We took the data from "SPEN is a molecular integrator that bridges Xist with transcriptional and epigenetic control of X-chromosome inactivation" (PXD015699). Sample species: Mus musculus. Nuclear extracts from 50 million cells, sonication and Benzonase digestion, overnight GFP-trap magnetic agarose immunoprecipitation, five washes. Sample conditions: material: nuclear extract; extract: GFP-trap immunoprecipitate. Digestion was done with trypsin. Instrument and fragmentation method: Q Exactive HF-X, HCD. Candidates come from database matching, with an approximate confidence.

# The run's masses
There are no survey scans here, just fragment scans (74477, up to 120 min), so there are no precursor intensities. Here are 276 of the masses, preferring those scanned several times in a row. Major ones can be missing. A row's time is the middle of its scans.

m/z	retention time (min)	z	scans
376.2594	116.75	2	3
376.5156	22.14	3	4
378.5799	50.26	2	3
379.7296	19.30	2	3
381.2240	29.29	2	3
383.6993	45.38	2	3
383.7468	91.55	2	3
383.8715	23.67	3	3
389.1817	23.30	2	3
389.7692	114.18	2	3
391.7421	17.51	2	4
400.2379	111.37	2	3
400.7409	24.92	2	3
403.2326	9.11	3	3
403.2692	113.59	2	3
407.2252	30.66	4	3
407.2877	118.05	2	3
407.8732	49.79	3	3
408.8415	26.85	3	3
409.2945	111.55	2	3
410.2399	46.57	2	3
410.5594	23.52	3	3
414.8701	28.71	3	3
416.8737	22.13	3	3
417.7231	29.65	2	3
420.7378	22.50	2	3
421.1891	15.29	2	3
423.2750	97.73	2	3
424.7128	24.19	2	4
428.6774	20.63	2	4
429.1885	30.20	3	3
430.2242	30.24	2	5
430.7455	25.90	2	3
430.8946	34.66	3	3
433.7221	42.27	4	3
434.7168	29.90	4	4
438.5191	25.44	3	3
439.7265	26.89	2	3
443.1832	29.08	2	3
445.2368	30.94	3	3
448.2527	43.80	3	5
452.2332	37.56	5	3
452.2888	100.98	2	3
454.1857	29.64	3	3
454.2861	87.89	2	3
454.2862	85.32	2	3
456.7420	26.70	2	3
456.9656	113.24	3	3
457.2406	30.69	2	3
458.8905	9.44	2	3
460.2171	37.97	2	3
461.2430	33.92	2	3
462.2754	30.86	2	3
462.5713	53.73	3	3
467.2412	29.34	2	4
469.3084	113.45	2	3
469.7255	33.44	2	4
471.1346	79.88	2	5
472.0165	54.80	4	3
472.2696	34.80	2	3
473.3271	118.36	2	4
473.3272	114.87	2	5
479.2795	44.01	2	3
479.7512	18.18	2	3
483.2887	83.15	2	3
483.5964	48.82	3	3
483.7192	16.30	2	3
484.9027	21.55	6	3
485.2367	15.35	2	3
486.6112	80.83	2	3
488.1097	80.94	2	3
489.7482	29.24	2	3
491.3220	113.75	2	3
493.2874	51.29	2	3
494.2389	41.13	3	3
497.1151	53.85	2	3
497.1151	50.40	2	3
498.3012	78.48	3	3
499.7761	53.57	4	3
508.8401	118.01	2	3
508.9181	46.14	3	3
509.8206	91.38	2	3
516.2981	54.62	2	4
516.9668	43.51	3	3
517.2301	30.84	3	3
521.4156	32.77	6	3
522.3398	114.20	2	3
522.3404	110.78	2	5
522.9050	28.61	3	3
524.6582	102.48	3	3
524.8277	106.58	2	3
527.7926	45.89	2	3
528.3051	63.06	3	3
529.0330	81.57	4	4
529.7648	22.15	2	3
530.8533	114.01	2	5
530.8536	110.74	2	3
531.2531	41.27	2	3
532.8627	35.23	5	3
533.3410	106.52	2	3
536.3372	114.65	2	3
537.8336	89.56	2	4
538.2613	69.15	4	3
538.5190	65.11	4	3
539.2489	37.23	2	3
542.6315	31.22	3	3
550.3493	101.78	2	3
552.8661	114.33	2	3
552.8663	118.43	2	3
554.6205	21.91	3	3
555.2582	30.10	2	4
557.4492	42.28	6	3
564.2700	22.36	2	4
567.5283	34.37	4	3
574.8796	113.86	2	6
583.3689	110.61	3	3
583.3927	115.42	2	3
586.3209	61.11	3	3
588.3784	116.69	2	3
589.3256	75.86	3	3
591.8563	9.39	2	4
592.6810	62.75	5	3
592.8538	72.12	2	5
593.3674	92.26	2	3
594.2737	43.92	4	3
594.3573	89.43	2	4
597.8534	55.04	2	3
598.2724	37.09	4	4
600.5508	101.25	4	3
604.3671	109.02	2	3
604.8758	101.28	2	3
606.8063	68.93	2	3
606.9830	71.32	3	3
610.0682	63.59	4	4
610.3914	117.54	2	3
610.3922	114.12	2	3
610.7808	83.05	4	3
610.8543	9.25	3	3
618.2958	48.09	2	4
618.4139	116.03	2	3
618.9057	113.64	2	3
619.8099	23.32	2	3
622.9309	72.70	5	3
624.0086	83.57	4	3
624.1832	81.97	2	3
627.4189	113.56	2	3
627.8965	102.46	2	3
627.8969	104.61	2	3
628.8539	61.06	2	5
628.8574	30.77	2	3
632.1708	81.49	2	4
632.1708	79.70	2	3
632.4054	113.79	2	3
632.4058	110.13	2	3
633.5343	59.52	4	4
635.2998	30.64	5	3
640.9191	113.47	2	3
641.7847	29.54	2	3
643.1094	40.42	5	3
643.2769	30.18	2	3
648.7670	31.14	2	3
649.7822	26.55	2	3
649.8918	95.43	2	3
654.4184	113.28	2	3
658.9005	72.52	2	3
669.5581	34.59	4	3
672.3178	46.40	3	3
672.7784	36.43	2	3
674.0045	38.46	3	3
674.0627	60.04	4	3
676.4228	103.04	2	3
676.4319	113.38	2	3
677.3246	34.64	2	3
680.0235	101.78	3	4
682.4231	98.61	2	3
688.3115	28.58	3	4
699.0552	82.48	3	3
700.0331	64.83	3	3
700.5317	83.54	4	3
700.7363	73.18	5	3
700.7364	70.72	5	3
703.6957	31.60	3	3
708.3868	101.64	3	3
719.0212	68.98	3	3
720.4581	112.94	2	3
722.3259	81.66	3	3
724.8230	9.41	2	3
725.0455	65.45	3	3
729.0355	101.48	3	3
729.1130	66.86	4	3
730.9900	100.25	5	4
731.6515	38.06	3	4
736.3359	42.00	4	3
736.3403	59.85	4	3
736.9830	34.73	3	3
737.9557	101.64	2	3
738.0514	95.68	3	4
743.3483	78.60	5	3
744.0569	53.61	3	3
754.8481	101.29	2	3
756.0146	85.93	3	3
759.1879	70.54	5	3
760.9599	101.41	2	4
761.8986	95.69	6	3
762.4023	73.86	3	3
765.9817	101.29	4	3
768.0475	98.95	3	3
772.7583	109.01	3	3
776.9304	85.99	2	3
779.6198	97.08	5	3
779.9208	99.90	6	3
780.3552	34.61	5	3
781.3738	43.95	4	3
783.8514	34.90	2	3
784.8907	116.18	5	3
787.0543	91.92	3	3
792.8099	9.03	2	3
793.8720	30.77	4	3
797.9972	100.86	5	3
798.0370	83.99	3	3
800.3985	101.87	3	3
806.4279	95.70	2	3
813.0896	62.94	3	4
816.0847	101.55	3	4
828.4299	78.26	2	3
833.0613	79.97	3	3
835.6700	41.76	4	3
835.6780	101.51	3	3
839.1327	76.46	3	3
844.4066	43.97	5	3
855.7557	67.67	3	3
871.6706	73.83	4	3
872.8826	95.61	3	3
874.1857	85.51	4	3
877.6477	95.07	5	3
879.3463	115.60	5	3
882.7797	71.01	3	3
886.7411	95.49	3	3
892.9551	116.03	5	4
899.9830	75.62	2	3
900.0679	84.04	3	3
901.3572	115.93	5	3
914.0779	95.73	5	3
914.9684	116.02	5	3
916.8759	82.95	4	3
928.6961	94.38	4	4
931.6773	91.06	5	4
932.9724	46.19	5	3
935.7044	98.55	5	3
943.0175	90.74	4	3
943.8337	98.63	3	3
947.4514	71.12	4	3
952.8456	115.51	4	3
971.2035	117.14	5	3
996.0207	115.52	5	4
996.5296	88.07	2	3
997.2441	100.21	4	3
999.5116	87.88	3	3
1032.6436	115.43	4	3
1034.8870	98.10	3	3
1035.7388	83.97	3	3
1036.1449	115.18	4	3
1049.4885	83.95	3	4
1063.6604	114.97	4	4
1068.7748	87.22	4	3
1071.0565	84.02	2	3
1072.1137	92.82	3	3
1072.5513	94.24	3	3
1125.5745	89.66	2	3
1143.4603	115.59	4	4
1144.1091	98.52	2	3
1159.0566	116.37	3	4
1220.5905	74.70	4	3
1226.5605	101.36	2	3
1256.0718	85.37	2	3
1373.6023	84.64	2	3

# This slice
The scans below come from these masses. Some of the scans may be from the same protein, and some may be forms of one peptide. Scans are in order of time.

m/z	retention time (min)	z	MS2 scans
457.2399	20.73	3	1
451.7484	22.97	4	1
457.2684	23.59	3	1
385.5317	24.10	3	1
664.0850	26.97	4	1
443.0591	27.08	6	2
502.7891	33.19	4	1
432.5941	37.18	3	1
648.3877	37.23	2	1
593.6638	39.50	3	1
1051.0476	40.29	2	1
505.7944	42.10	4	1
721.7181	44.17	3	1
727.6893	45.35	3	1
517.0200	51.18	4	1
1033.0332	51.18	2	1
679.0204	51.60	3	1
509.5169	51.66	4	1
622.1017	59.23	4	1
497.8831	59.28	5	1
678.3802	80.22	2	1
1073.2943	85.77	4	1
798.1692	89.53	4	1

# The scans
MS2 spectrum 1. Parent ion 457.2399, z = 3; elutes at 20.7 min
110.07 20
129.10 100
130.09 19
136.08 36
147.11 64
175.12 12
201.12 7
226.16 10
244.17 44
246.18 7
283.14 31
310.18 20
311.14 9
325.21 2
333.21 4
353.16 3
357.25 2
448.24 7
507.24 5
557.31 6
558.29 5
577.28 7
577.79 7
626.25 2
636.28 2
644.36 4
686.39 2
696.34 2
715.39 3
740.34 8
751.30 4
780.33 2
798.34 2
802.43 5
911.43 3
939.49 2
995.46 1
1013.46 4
Marked peaks:
110.07 → imm. H
129.10 → y1-H2O
130.09 → y1-NH3
147.11 → y1
226.16 → y2-H2O
244.17 → y2
357.25 → y3
507.24 → b10 2+
577.79 → y11 2+
644.36 → y6
715.39 → y7
802.43 → y8
939.49 → y9
995.46 → b10-H2O
1013.46 → b10
Call: SKSQHSADTALPK
P(correct): 99%
From: a variant or close relative of Treacle protein (Tcof1, O08784)

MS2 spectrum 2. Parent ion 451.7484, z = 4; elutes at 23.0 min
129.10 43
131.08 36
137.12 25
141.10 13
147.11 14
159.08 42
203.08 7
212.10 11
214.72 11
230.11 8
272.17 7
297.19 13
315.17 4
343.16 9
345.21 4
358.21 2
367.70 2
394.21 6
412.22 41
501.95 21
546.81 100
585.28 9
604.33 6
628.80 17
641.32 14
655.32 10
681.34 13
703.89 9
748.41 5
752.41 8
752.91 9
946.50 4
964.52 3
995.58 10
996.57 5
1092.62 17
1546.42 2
Marked peaks:
129.10 → y1-H2O
131.08 → a2
147.11 → y1
159.08 → b2
212.10 → b3-H2O
230.11 → b3
297.19 → int PAK
315.17 → int AKD
345.21 → y3
412.22 → b13 3+
501.95 → y15 3+
546.81 → y11 2+
604.33 → y12 2+
703.89 → y14 2+
752.41 → y15 2+
752.91 → y15 2+ 13C
995.58 → y10
1092.62 → y11
Call: ASAAPAKDPPARTAPGPTK
P(correct): 99%
From: Treacle protein (Tcof1, O08784)

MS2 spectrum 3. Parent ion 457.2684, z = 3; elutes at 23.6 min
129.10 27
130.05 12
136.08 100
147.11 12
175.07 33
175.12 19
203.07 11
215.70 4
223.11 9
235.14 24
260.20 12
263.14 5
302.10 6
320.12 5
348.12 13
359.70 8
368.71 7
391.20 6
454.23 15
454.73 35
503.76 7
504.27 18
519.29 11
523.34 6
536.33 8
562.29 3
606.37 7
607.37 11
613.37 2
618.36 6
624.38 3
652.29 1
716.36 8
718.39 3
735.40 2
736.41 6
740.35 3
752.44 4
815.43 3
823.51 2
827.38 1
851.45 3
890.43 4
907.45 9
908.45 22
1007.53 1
Marked peaks:
175.12 → y1
391.20 → y3
519.29 → y4
523.34 → b5
606.37 → b6-H2O
607.37 → b6-NH3
618.36 → y5
624.38 → b6
735.40 → b7-NH3
752.44 → b7
Call: VRPVATQVKTDR
P(correct): 90%
From: Treacle protein (Tcof1, O08784)

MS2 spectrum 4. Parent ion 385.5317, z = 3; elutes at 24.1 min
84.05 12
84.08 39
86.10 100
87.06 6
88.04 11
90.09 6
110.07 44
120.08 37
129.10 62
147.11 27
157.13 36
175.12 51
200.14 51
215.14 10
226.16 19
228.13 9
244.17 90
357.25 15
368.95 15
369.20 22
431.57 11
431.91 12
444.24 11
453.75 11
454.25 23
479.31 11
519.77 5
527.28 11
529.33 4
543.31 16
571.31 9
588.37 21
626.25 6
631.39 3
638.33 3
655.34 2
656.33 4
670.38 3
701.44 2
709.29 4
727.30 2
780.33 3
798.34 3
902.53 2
Relative to scan 1, this peptide measures about 215.12 Da lighter. Shared peaks include that scan's y1, y2 and y3. Shifted by that mass: that scan's b10 to 798.34 (b8 here).
Marked peaks:
84.05 → imm. Q-NH3
84.08 → imm. K-NH3
86.10 → imm. L/I
88.04 → imm. D
110.07 → imm. H
129.10 → y1-H2O
147.11 → y1
226.16 → y2-H2O
244.17 → y2
357.25 → y3
529.33 → y5
626.25 → b6
709.29 → b7-H2O
727.30 → b7
780.33 → b8-H2O
798.34 → b8
Call: SQHSADTALPK
P(correct): 99%
From: a variant or close relative of Treacle protein (Tcof1, O08784)

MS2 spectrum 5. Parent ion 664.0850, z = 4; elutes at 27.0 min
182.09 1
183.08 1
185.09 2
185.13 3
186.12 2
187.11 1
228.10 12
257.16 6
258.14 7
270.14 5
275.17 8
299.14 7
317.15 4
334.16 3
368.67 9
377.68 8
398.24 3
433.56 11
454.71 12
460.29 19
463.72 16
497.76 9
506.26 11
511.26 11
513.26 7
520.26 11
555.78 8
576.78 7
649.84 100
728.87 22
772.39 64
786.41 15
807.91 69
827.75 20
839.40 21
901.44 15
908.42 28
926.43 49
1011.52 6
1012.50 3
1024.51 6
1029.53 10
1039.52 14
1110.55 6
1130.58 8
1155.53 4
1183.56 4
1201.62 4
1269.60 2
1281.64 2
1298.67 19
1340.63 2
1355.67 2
Marked peaks:
185.13 → int LA
186.12 → int GK
257.16 → y2-H2O
258.14 → y2-NH3
270.14 → b3
275.17 → y2
398.24 → int PATK
433.56 → y12 3+
454.71 → b9-H2O 2+
460.29 → y4
463.72 → b9 2+
511.26 → b10-H2O 2+
513.26 → int PATKD
520.26 → b10 2+
555.78 → b11 2+
649.84 → y12 2+
728.87 → y14 2+
772.39 → y15 2+
786.41 → y7
807.91 → y16 2+
827.75 → y24 3+
839.40 → b8
901.44 → y8
908.42 → b9-H2O
926.43 → b9
1011.52 → y9-H2O
1012.50 → y9-NH3
1029.53 → y9
1039.52 → b10
1110.55 → b11
1130.58 → y10
1201.62 → y11
1281.64 → y12-NH3
1298.67 → y12
Call: ATPRPDSNSLASSAPATKDNPDGKQK
P(correct): 99%
From: Treacle protein (Tcof1, O08784)

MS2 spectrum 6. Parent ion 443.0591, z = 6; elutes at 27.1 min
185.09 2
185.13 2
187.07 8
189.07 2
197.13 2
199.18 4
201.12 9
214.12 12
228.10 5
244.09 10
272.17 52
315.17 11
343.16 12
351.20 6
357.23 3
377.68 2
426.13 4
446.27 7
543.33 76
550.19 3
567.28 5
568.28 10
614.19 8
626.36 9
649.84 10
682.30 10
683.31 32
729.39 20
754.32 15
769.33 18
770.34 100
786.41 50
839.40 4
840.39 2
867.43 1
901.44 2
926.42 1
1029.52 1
Same neutral mass as scan 5, at another charge and at about the same time. Shared peaks include that scan's b8, b9, y7, y8 and y12 2+.
Marked peaks:
649.84 → y12 2+
786.41 → y7
839.40 → b8
901.44 → y8
926.42 → b9
Call: ATPRPDSNSLASSAPATKDNPDGKQK
P(correct): 60%
Close rivals: anything else 40%
From: Treacle protein (Tcof1, O08784), if the peptide is right
Likely co-fragmented peptide: ISDSEGFK, 2+, precursor 441.71. Ions: b2 201.12, y3 351.20, y5 567.28, y6 682.30, y7 769.33

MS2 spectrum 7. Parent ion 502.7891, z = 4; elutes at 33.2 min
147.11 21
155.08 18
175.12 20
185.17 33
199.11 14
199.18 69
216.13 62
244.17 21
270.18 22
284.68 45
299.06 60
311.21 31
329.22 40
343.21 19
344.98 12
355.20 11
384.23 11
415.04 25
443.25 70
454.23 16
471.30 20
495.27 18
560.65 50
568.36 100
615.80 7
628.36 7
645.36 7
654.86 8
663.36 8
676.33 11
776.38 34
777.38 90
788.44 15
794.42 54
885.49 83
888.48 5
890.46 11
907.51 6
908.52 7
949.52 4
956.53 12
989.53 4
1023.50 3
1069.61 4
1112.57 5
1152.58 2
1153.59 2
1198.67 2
Marked peaks:
155.08 → int PG
175.12 → y1
199.11 → b2-NH3
216.13 → b2
284.68 → y5 2+
311.21 → b3-H2O
329.22 → b3
343.21 → y3
355.20 → int PEK
443.25 → y8 2+
471.30 → y4
560.65 → y15 3+
568.36 → y5
654.86 → y12-NH3 2+
663.36 → y12 2+
788.44 → y7
885.49 → y8
956.53 → y9
1069.61 → y10
Call: SKLPEKQQLAPGYPKAPR
P(correct): 99%
From: Treacle protein (Tcof1, O08784)

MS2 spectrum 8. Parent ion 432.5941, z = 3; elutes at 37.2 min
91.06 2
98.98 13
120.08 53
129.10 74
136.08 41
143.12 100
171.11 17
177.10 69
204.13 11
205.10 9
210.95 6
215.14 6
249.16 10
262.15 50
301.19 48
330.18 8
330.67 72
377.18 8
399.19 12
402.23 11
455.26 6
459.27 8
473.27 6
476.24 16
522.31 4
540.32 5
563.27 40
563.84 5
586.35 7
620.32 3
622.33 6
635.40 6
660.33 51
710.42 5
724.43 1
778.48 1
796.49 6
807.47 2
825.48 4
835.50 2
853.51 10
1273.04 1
Marked peaks:
129.10 → y1-H2O
143.12 → a2
171.11 → b2
204.13 → y2
301.19 → y3
330.18 → int SGKG
402.23 → y4
455.26 → y5-H2O
473.27 → y5
586.35 → y6
710.42 → b8
778.48 → y8-H2O
796.49 → y8
835.50 → y9-H2O
853.51 → y9
Call: GISGKGPILATPGK
P(correct): 99%
From: Treacle protein (Tcof1, O08784)

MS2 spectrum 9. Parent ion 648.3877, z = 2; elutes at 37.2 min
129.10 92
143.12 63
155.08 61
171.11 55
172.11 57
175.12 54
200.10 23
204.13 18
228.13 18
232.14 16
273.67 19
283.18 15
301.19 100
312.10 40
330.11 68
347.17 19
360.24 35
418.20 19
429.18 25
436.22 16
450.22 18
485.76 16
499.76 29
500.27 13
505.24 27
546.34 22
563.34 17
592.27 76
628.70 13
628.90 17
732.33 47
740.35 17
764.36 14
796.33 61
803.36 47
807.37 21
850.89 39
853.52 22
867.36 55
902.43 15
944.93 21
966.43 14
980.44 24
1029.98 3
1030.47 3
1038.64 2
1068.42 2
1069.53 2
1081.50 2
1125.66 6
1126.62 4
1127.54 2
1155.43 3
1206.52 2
The same neutral mass as scan 8, at another charge and at about the same time. Shared peaks include scan 8's b2, y2, y3 and y9.
Marked peaks:
129.10 → y1-H2O
143.12 → a2
171.11 → b2
204.13 → y2
283.18 → y3-H2O
301.19 → y3
563.34 → y12 2+
853.52 → y9
1038.64 → y11
1125.66 → y12
Call: GISGKGPILATPGK
P(correct): 90%
From: Treacle protein (Tcof1, O08784)

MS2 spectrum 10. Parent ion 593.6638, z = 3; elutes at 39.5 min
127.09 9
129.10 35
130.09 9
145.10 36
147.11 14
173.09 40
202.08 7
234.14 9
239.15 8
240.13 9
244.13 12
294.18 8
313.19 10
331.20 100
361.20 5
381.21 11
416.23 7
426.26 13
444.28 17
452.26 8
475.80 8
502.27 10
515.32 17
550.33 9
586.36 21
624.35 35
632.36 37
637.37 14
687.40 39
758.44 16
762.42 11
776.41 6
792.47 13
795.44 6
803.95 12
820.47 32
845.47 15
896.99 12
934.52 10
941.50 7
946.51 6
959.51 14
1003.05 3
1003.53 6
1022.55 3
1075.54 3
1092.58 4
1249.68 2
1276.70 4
Marked peaks:
129.10 → y1-H2O
130.09 → y1-NH3
145.10 → a2
147.11 → y1
173.09 → b2
202.08 → int NS
234.14 → y2
244.13 → int ATA
313.19 → y3-H2O
331.20 → y3
361.20 → b7 2+
444.28 → y4
452.26 → int TPRP
502.27 → b10-H2O 2+
515.32 → y5
586.36 → y6
624.35 → b6
687.40 → y7
758.44 → y8
792.47 → a8
795.44 → y16-NH3 2+
803.95 → y16 2+
820.47 → b8
845.47 → y9
934.52 → b9
941.50 → y10-H2O
959.51 → y10
1003.53 → b10-H2O
1075.54 → b11-NH3
1092.58 → b11
Call: ATPRPTPVNSATAALPSK
P(correct): 99%
From: Treacle protein (Tcof1, O08784)

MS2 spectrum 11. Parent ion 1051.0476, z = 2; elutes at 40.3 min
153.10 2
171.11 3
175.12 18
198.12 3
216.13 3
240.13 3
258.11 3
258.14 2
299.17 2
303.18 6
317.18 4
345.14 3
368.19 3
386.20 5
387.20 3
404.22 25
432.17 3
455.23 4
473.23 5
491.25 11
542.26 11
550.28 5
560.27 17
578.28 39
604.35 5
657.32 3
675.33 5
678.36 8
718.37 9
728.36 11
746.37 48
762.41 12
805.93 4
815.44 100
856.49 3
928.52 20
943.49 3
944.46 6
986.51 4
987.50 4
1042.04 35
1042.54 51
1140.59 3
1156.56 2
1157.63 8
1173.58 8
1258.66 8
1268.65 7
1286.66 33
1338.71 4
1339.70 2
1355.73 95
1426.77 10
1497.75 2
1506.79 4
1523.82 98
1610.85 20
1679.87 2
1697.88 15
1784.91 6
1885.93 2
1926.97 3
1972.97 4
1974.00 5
Marked peaks:
175.12 → y1
198.12 → b2-H2O
216.13 → b2
299.17 → b3-H2O
303.18 → y2
317.18 → b3
386.20 → b4-H2O
387.20 → y3-NH3
404.22 → y3
473.23 → b5-H2O
491.25 → b5
550.28 → a6
560.27 → b6-H2O
578.28 → b6
604.35 → y5
657.32 → b7-H2O
675.33 → b7
678.36 → y12 2+
718.37 → y6
728.36 → b8-H2O
746.37 → b8
762.41 → y14 2+
805.93 → y15 2+
815.44 → y7
928.52 → y8
943.49 → y18 2+
944.46 → b10
1042.04 → prec-H2O 2+
1042.54 → prec-NH3 2+
1140.59 → y10-NH3
1156.56 → b12-NH3
1157.63 → y10
1173.58 → b12
1258.66 → y11
1268.65 → b13-H2O
1286.66 → b13
1338.71 → y12-NH3
1355.73 → y12
1426.77 → y13
1497.75 → b15
1506.79 → y14-NH3
1523.82 → y14
1610.85 → y15
1679.87 → b17-H2O
1697.88 → b17
1784.91 → y17
1926.97 → b19
1972.97 → y19
Call: KSTSSSPAPTQTLPNSITQR
P(correct): 99%
From: Treacle protein (Tcof1, O08784)

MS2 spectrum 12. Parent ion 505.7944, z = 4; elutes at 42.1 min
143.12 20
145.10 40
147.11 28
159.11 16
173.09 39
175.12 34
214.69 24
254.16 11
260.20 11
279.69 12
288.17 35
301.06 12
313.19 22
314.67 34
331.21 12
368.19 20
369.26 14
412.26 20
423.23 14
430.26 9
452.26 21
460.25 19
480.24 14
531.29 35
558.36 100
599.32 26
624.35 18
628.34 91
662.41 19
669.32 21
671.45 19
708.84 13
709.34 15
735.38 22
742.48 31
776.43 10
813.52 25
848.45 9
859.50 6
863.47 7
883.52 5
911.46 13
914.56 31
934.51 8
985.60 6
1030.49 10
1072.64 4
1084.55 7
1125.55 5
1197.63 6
Marked peaks:
145.10 → a2
147.11 → y1
173.09 → b2
279.69 → y5 2+
313.19 → int PSK
412.26 → int PSKV
423.23 → b4-NH3
558.36 → y5
671.45 → y6
742.48 → y7
813.52 → y8
914.56 → y9
985.60 → y10
1072.64 → y11
Call: ATPR(me)PTPVNSATAALPSKVK
P(correct): 90%
From: Treacle protein (Tcof1, O08784)
Likely co-fragmented peptide: ASKPMKPAASDLPVPAEGVR, 4+, precursor 506.03. Ions: y1 175.12, y3 331.21, y4 460.25, y5 531.29, y6 628.34, b12 1197.63

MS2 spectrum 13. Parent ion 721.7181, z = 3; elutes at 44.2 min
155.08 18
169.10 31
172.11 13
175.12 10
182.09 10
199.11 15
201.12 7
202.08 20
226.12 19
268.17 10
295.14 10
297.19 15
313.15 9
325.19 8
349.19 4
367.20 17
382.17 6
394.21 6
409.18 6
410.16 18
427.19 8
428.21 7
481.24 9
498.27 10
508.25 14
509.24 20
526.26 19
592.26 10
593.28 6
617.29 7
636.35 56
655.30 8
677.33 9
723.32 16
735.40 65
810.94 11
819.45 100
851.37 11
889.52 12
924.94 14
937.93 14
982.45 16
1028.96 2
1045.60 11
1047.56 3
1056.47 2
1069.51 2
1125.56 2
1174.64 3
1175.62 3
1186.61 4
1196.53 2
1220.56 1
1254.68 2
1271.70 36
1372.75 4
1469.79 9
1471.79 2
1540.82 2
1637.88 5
Marked peaks:
155.08 → int GP
169.10 → int PA
199.11 → int PT
202.08 → b2
226.12 → int GPA
268.17 → int PAV
313.15 → int SGPA
325.19 → int GPAV
367.20 → int PAPT
409.18 → b5-H2O
410.16 → b5-NH3
427.19 → b5
498.27 → a6
508.25 → b6-H2O
509.24 → b6-NH3
526.26 → b6
636.35 → y12 2+
677.33 → b8-NH3
735.40 → y14 2+
819.45 → y16 2+
889.52 → y8
1045.60 → y10
1174.64 → y11
1254.68 → y12-NH3
1271.70 → y12
1372.75 → y13
1469.79 → y14
1637.88 → y16
Call: NSGPAVPAPTPEGVQAVNTTKK
P(correct): 90%
From: a variant or close relative of Treacle protein (Tcof1, O08784)

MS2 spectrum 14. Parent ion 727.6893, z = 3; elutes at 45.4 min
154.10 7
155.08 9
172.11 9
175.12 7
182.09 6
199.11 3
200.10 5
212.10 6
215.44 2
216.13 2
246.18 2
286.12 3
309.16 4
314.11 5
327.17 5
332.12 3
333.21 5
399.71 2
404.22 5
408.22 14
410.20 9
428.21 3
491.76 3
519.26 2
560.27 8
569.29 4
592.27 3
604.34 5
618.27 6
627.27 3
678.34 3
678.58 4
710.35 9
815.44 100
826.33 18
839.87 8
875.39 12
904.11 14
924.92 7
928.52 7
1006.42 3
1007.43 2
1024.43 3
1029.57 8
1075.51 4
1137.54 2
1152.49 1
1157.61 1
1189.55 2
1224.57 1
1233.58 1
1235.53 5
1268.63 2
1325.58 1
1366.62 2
Against scan 11, the neutral mass is about 79.97 Da heavier. Recurring here: that scan's b2, y1, y3, y5, y7, y8 and y10. Moved by the same mass: scan 11's b8 to 826.33, b10 to 1024.43, b13 to 1366.62.
Marked peaks:
175.12 → y1
199.11 → b2-NH3
212.10 → int PN
216.13 → b2
309.16 → int PTQ-H2O
327.17 → int PTQ
399.71 → y7-NH3 2+
404.22 → y3
408.22 → y7 2+
428.21 → int PTQT
560.27 → b6-H3PO4
604.34 → y5
618.27 → b12-H2O 2+
627.27 → b12 2+
815.44 → y7
826.33 → b8
928.52 → y8
1006.42 → b10-H2O
1024.43 → b10
1029.57 → y9
1152.49 → b11
1157.61 → y10
1235.53 → b12-H2O
1366.62 → b13
Call: KSTSSS(ph)PAPTQTLPNSITQR
P(correct): 65%
Close rivals: KSTSS(ph)SPAPTQTLPNSITQR 15%; KSTS(ph)SSPAPTQTLPNSITQR 10%
From: Treacle protein (Tcof1, O08784)

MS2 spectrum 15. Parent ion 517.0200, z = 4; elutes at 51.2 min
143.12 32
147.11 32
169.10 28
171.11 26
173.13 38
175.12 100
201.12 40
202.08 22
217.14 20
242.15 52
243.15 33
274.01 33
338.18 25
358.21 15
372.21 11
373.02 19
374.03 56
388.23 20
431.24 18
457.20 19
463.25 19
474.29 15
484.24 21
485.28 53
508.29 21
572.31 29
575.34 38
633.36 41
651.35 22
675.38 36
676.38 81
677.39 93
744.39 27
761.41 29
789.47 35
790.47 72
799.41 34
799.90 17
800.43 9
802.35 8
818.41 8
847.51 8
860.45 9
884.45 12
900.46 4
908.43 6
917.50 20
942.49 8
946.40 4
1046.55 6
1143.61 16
Marked peaks:
147.11 → y1
202.08 → b2
372.21 → y7-H2O 2+
457.20 → b5
463.25 → y4
572.31 → y11 2+
633.36 → y6
744.39 → y7-NH3
761.41 → y7
900.46 → y9-NH3
917.50 → y9
1046.55 → y10
1143.61 → y11
Call: NSSPAVPAPTPEGVQAVNTTK
P(correct): 90%
From: Treacle protein (Tcof1, O08784)

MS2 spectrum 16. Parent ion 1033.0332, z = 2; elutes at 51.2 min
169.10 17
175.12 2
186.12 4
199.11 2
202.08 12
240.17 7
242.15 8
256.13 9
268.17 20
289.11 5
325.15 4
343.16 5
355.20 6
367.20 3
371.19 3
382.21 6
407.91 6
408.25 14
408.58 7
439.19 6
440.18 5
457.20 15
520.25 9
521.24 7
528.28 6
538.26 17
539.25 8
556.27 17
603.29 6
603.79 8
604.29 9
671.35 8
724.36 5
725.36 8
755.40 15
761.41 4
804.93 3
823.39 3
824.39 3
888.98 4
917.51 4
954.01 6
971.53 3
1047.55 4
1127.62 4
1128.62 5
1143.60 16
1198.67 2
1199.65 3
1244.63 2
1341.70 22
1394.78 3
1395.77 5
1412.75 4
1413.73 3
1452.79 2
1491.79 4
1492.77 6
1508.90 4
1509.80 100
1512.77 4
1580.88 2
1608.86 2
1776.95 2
The same neutral mass as scan 15, in a different charge state and at about the same time. The peaks in common include scan 15's b2, b5, y7, y9 and y11.
Marked peaks:
169.10 → int PA
199.11 → int PT
202.08 → b2
256.13 → int SPA
268.17 → int PAV
289.11 → b3
343.16 → int SSPA
355.20 → int SPAV
367.20 → int PAPT
439.19 → b5-H2O
440.18 → b5-NH3
457.20 → b5
528.28 → a6
538.26 → b6-H2O
556.27 → b6
671.35 → y13 2+
724.36 → b8
755.40 → y15 2+
761.41 → y7
804.93 → y16 2+
888.98 → y18 2+
917.51 → y9
1143.60 → y11
1341.70 → y13
1412.75 → y14
1491.79 → y15-H2O
1492.77 → y15-NH3
1509.80 → y15
1608.86 → y16
1776.95 → y18
Call: NSSPAVPAPTPEGVQAVNTTK
P(correct): 99%
From: Treacle protein (Tcof1, O08784)

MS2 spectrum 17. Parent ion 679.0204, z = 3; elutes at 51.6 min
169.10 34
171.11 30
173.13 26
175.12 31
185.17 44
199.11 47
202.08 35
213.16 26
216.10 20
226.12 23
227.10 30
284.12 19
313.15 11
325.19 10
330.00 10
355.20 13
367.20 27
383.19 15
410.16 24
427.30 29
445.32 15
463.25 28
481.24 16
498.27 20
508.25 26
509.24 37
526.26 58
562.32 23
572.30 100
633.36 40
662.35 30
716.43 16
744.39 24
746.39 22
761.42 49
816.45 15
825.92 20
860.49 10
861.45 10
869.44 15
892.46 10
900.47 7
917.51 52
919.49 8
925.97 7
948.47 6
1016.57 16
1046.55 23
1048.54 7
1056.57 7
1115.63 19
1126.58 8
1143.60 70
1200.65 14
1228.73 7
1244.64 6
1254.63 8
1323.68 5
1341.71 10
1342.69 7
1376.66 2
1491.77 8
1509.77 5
Against scan 13, this peptide measures about 128.09 Da lighter. The peaks in common include that scan's b2 and b6. Moved by the same mass, divided by the ion's charge: scan 13's y8 to 761.42 (y7 here), y10 to 917.51 (y9 here), y11 to 1046.55 (y10 here), y12 to 1143.60 (y11 here), y12 2+ to 572.30 (y11 2+ here).
Marked peaks:
169.10 → int PA
171.11 → int AV
199.11 → int PT
202.08 → b2
216.10 → int NT
226.12 → int GPA
227.10 → int PE
284.12 → int PEG
313.15 → int SGPA
325.19 → int GPAV
367.20 → int PAPT
383.19 → int PEGV
410.16 → b5-NH3
463.25 → y4
498.27 → a6
508.25 → b6-H2O
509.24 → b6-NH3
526.26 → b6
562.32 → y5
572.30 → y11 2+
633.36 → y6
662.35 → y13-H2O 2+
744.39 → y7-NH3
746.39 → y15-H2O 2+
761.42 → y7
860.49 → y8
892.46 → b10
900.47 → y9-NH3
917.51 → y9
1046.55 → y10
1126.58 → y11-NH3
1143.60 → y11
1244.64 → y12
1323.68 → y13-H2O
1341.71 → y13
1491.77 → y15-H2O
1509.77 → y15
Call: NSGPAVPAPTPEGVQAVNTTK
P(correct): 99%
From: a variant or close relative of Treacle protein (Tcof1, O08784)

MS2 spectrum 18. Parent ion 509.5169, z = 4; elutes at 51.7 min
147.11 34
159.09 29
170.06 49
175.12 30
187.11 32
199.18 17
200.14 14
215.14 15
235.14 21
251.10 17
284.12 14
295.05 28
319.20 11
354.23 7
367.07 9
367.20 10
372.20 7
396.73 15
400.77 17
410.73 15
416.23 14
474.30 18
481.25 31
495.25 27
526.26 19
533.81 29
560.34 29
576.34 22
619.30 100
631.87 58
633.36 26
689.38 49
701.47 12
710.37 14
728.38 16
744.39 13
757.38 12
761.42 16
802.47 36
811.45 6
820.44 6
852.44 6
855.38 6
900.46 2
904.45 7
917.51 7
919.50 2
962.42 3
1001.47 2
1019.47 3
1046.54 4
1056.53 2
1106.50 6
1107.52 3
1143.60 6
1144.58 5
Same neutral mass as scan 17, in a different charge state and at about the same time. Recurring here: scan 17's b6, y6, y7, y9, y10 and y11.
Marked peaks:
147.11 → y1
372.20 → y7-H2O 2+
526.26 → b6
633.36 → y6
744.39 → y7-NH3
761.42 → y7
917.51 → y9
1046.54 → y10
1143.60 → y11
Call: NSGPAVPAPTPEGVQAVNTTK
P(correct): 90%
From: a variant or close relative of Treacle protein (Tcof1, O08784)

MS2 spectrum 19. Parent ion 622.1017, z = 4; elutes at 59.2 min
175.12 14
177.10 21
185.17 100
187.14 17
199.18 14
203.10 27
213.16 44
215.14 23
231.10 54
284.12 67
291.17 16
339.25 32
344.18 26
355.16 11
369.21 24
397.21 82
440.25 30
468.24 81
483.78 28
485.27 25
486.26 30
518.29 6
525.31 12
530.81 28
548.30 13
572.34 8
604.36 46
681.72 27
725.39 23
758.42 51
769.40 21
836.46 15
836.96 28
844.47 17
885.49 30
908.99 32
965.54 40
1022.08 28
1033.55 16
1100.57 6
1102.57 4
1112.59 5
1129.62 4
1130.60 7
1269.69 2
Marked peaks:
185.17 → a2
213.16 → b2
291.17 → y3
344.18 → int LTE
548.30 → y5
681.72 → y18 3+
758.42 → y20 3+
844.47 → y15 2+
908.99 → y16 2+
965.54 → y17 2+
1022.08 → y18 2+
1033.55 → y10
Call: VLTELLEQERLKATEAIKESGK
P(correct): 90%
From: Treacle protein (Tcof1, O08784)

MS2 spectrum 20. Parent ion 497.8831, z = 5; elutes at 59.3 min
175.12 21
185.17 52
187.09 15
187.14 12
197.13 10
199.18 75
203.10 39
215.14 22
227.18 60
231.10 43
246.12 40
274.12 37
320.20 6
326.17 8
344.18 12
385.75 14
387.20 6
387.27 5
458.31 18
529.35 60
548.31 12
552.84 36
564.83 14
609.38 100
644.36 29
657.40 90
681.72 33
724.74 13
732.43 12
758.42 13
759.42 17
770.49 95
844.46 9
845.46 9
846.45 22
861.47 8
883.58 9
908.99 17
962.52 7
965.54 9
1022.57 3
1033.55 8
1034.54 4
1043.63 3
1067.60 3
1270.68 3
The same neutral mass as scan 19, at another charge and at about the same time. The peaks in common include that scan's y5, y10, y15 2+, y16 2+, y17 2+, y18 3+ and y20 3+.
Marked peaks:
185.17 → a2
548.31 → y5
644.36 → y6-NH3
681.72 → y18 3+
724.74 → y19 3+
732.43 → y7
758.42 → y20 3+
844.46 → y15 2+
861.47 → y8
908.99 → y16 2+
962.52 → y9
965.54 → y17 2+
1033.55 → y10
Call: VLTELLEQERLKATEAIKESGK
P(correct): 99%
From: Treacle protein (Tcof1, O08784)
Likely co-fragmented peptide: LLIQAAIVR, 2+, precursor 498.83. Ions: y1 175.12, b2 227.18, y3 387.27, y4 458.31, y5 529.35, y6 657.40, y7 770.49

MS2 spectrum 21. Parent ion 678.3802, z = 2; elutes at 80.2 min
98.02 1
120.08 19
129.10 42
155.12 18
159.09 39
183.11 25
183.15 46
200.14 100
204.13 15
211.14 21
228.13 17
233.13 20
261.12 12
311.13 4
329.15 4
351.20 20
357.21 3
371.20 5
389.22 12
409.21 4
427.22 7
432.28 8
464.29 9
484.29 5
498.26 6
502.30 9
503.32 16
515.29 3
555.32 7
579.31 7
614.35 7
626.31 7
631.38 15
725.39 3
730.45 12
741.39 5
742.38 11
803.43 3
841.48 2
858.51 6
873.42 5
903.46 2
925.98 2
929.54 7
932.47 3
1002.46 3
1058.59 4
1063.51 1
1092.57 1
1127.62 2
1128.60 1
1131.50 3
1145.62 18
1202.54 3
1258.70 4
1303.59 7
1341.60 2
Marked peaks:
129.10 → y1-H2O
183.15 → a2
211.14 → b2
311.13 → int EAQ-H2O
329.15 → int EAQ
357.21 → y7-NH3 2+
409.21 → b4-H2O
427.22 → b4
432.28 → y4
498.26 → b5
503.32 → y5
614.35 → y6-NH3
626.31 → b6
631.38 → y6
725.39 → b7
730.45 → y7
841.48 → y8-NH3
858.51 → y8
929.54 → y9
1058.59 → y10
1092.57 → b11-H2O
1128.60 → y11-NH3
1145.62 → y11
1258.70 → y12
Call: PLSEAQVQASVVK
P(correct): 99%
From: Treacle protein (Tcof1, O08784)

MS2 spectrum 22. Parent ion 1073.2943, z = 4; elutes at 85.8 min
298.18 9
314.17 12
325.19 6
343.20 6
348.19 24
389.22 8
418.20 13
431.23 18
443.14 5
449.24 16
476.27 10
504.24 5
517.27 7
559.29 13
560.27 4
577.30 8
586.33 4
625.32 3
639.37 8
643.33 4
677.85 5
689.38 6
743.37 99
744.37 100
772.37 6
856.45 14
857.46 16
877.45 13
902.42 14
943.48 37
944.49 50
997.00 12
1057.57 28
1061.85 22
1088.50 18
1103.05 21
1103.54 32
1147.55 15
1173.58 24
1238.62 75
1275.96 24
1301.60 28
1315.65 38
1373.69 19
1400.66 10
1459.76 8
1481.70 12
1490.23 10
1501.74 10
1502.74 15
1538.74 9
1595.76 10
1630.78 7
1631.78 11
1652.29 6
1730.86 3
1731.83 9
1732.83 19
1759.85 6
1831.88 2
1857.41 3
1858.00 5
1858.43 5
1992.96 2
Marked peaks:
298.18 → int PVT
325.19 → int QPV
343.20 → int LTQ
348.19 → b3
431.23 → b4-H2O
449.24 → b4
559.29 → b5-H2O
560.27 → y10 2+
577.30 → b5
639.37 → int PVTLLD
689.38 → y6
743.37 → y13-H2O 2+
856.45 → b8-H2O
902.42 → y8-NH3
1238.62 → y32 3+
1315.65 → b34 3+
1481.70 → y25 2+
1595.76 → y27 2+
1652.29 → y28 2+
1857.41 → y32 2+
Call: SFLTQPVTLLDIYTHWQQTSELGQKQKAEDDETLQAK
P(correct): 90%
From: Treacle protein (Tcof1, O08784)
Likely co-fragmented peptide: LAEVTEEEWLSIPEVGDAR, 2+, precursor 1072.03. Ions: b3 314.17, y4 418.20, y5 517.27, b6 643.33, b7 772.37, y9 943.48

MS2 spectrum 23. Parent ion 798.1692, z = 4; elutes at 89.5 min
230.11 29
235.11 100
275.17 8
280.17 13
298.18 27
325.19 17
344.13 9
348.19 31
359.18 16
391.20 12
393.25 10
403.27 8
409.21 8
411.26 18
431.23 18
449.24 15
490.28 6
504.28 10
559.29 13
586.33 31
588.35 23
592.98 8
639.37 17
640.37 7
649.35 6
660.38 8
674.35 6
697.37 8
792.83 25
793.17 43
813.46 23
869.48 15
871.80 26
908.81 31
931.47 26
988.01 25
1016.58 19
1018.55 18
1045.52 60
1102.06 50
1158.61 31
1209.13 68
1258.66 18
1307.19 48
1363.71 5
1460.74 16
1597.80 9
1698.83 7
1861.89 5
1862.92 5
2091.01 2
Relative to scan 22, this peptide measures about 1100.50 Da lighter. Shared peaks include that scan's b3 and b4. Moved by the same mass, divided by the ion's charge: scan 22's y25 2+ to 931.47 (y15 2+ here), y27 2+ to 1045.52 (y17 2+ here), y32 3+ to 871.80 (y22 3+ here).
Marked peaks:
230.11 → int TQ
235.11 → b2
275.17 → y2
280.17 → int PVT-H2O
298.18 → int PVT
325.19 → int QPV
348.19 → b3
403.27 → y3
411.26 → int PVTL
431.23 → b4-H2O
449.24 → b4
559.29 → b5-H2O
588.35 → y5
639.37 → int PVTLLD
674.35 → b6
813.46 → y7-NH3
871.80 → y22 3+
931.47 → y15 2+
988.01 → y16 2+
1018.55 → y9
1045.52 → y17 2+
1102.06 → y18 2+
1158.61 → y19 2+
1209.13 → y20 2+
1258.66 → y21 2+
1307.19 → y22 2+
1460.74 → y12
1597.80 → y13
Call: SFLTQPVTLLDIYTHWQQTSELGQKQK
P(correct): 99%
From: Treacle protein (Tcof1, O08784)

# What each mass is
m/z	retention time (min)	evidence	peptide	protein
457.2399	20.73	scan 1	SKSQHSADTALPK	a variant or close relative of Tcof1
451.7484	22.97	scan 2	ASAAPAKDPPARTAPGPTK	Tcof1
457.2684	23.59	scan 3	VRPVATQVKTDR	Tcof1
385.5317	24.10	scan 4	SQHSADTALPK	a variant or close relative of Tcof1
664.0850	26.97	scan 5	ATPRPDSNSLASSAPATKDNPDGKQK	Tcof1
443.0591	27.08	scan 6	ATPRPDSNSLASSAPATKDNPDGKQK (uncertain)	Tcof1, if the peptide is right
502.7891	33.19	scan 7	SKLPEKQQLAPGYPKAPR	Tcof1
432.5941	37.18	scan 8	GISGKGPILATPGK	Tcof1
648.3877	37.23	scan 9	GISGKGPILATPGK	Tcof1
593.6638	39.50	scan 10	ATPRPTPVNSATAALPSK	Tcof1
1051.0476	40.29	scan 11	KSTSSSPAPTQTLPNSITQR	Tcof1
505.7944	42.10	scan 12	ATPR(me)PTPVNSATAALPSKVK	Tcof1
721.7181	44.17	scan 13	NSGPAVPAPTPEGVQAVNTTKK	a variant or close relative of Tcof1
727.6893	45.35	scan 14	KSTSSS(ph)PAPTQTLPNSITQR (site uncertain)	Tcof1
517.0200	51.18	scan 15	NSSPAVPAPTPEGVQAVNTTK	Tcof1
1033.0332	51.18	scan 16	NSSPAVPAPTPEGVQAVNTTK	Tcof1
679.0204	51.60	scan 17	NSGPAVPAPTPEGVQAVNTTK	a variant or close relative of Tcof1
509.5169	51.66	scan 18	NSGPAVPAPTPEGVQAVNTTK	a variant or close relative of Tcof1
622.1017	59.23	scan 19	VLTELLEQERLKATEAIKESGK	Tcof1
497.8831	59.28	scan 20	VLTELLEQERLKATEAIKESGK	Tcof1
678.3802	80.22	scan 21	PLSEAQVQASVVK	Tcof1
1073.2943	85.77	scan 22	SFLTQPVTLLDIYTHWQQTSELGQKQKAEDDETLQAK	Tcof1
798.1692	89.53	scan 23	SFLTQPVTLLDIYTHWQQTSELGQKQK	Tcof1

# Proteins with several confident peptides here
- Scans 1, 2, 3, 4, 5, 7, 8, 9, 10, 11, 12, 13, 14, 15, 16, 17, 18, 19, 20, 21, 22 and 23: 17 peptides of Treacle protein (Tcof1, O08784) or of its close relatives. Scan 6 may belong here too.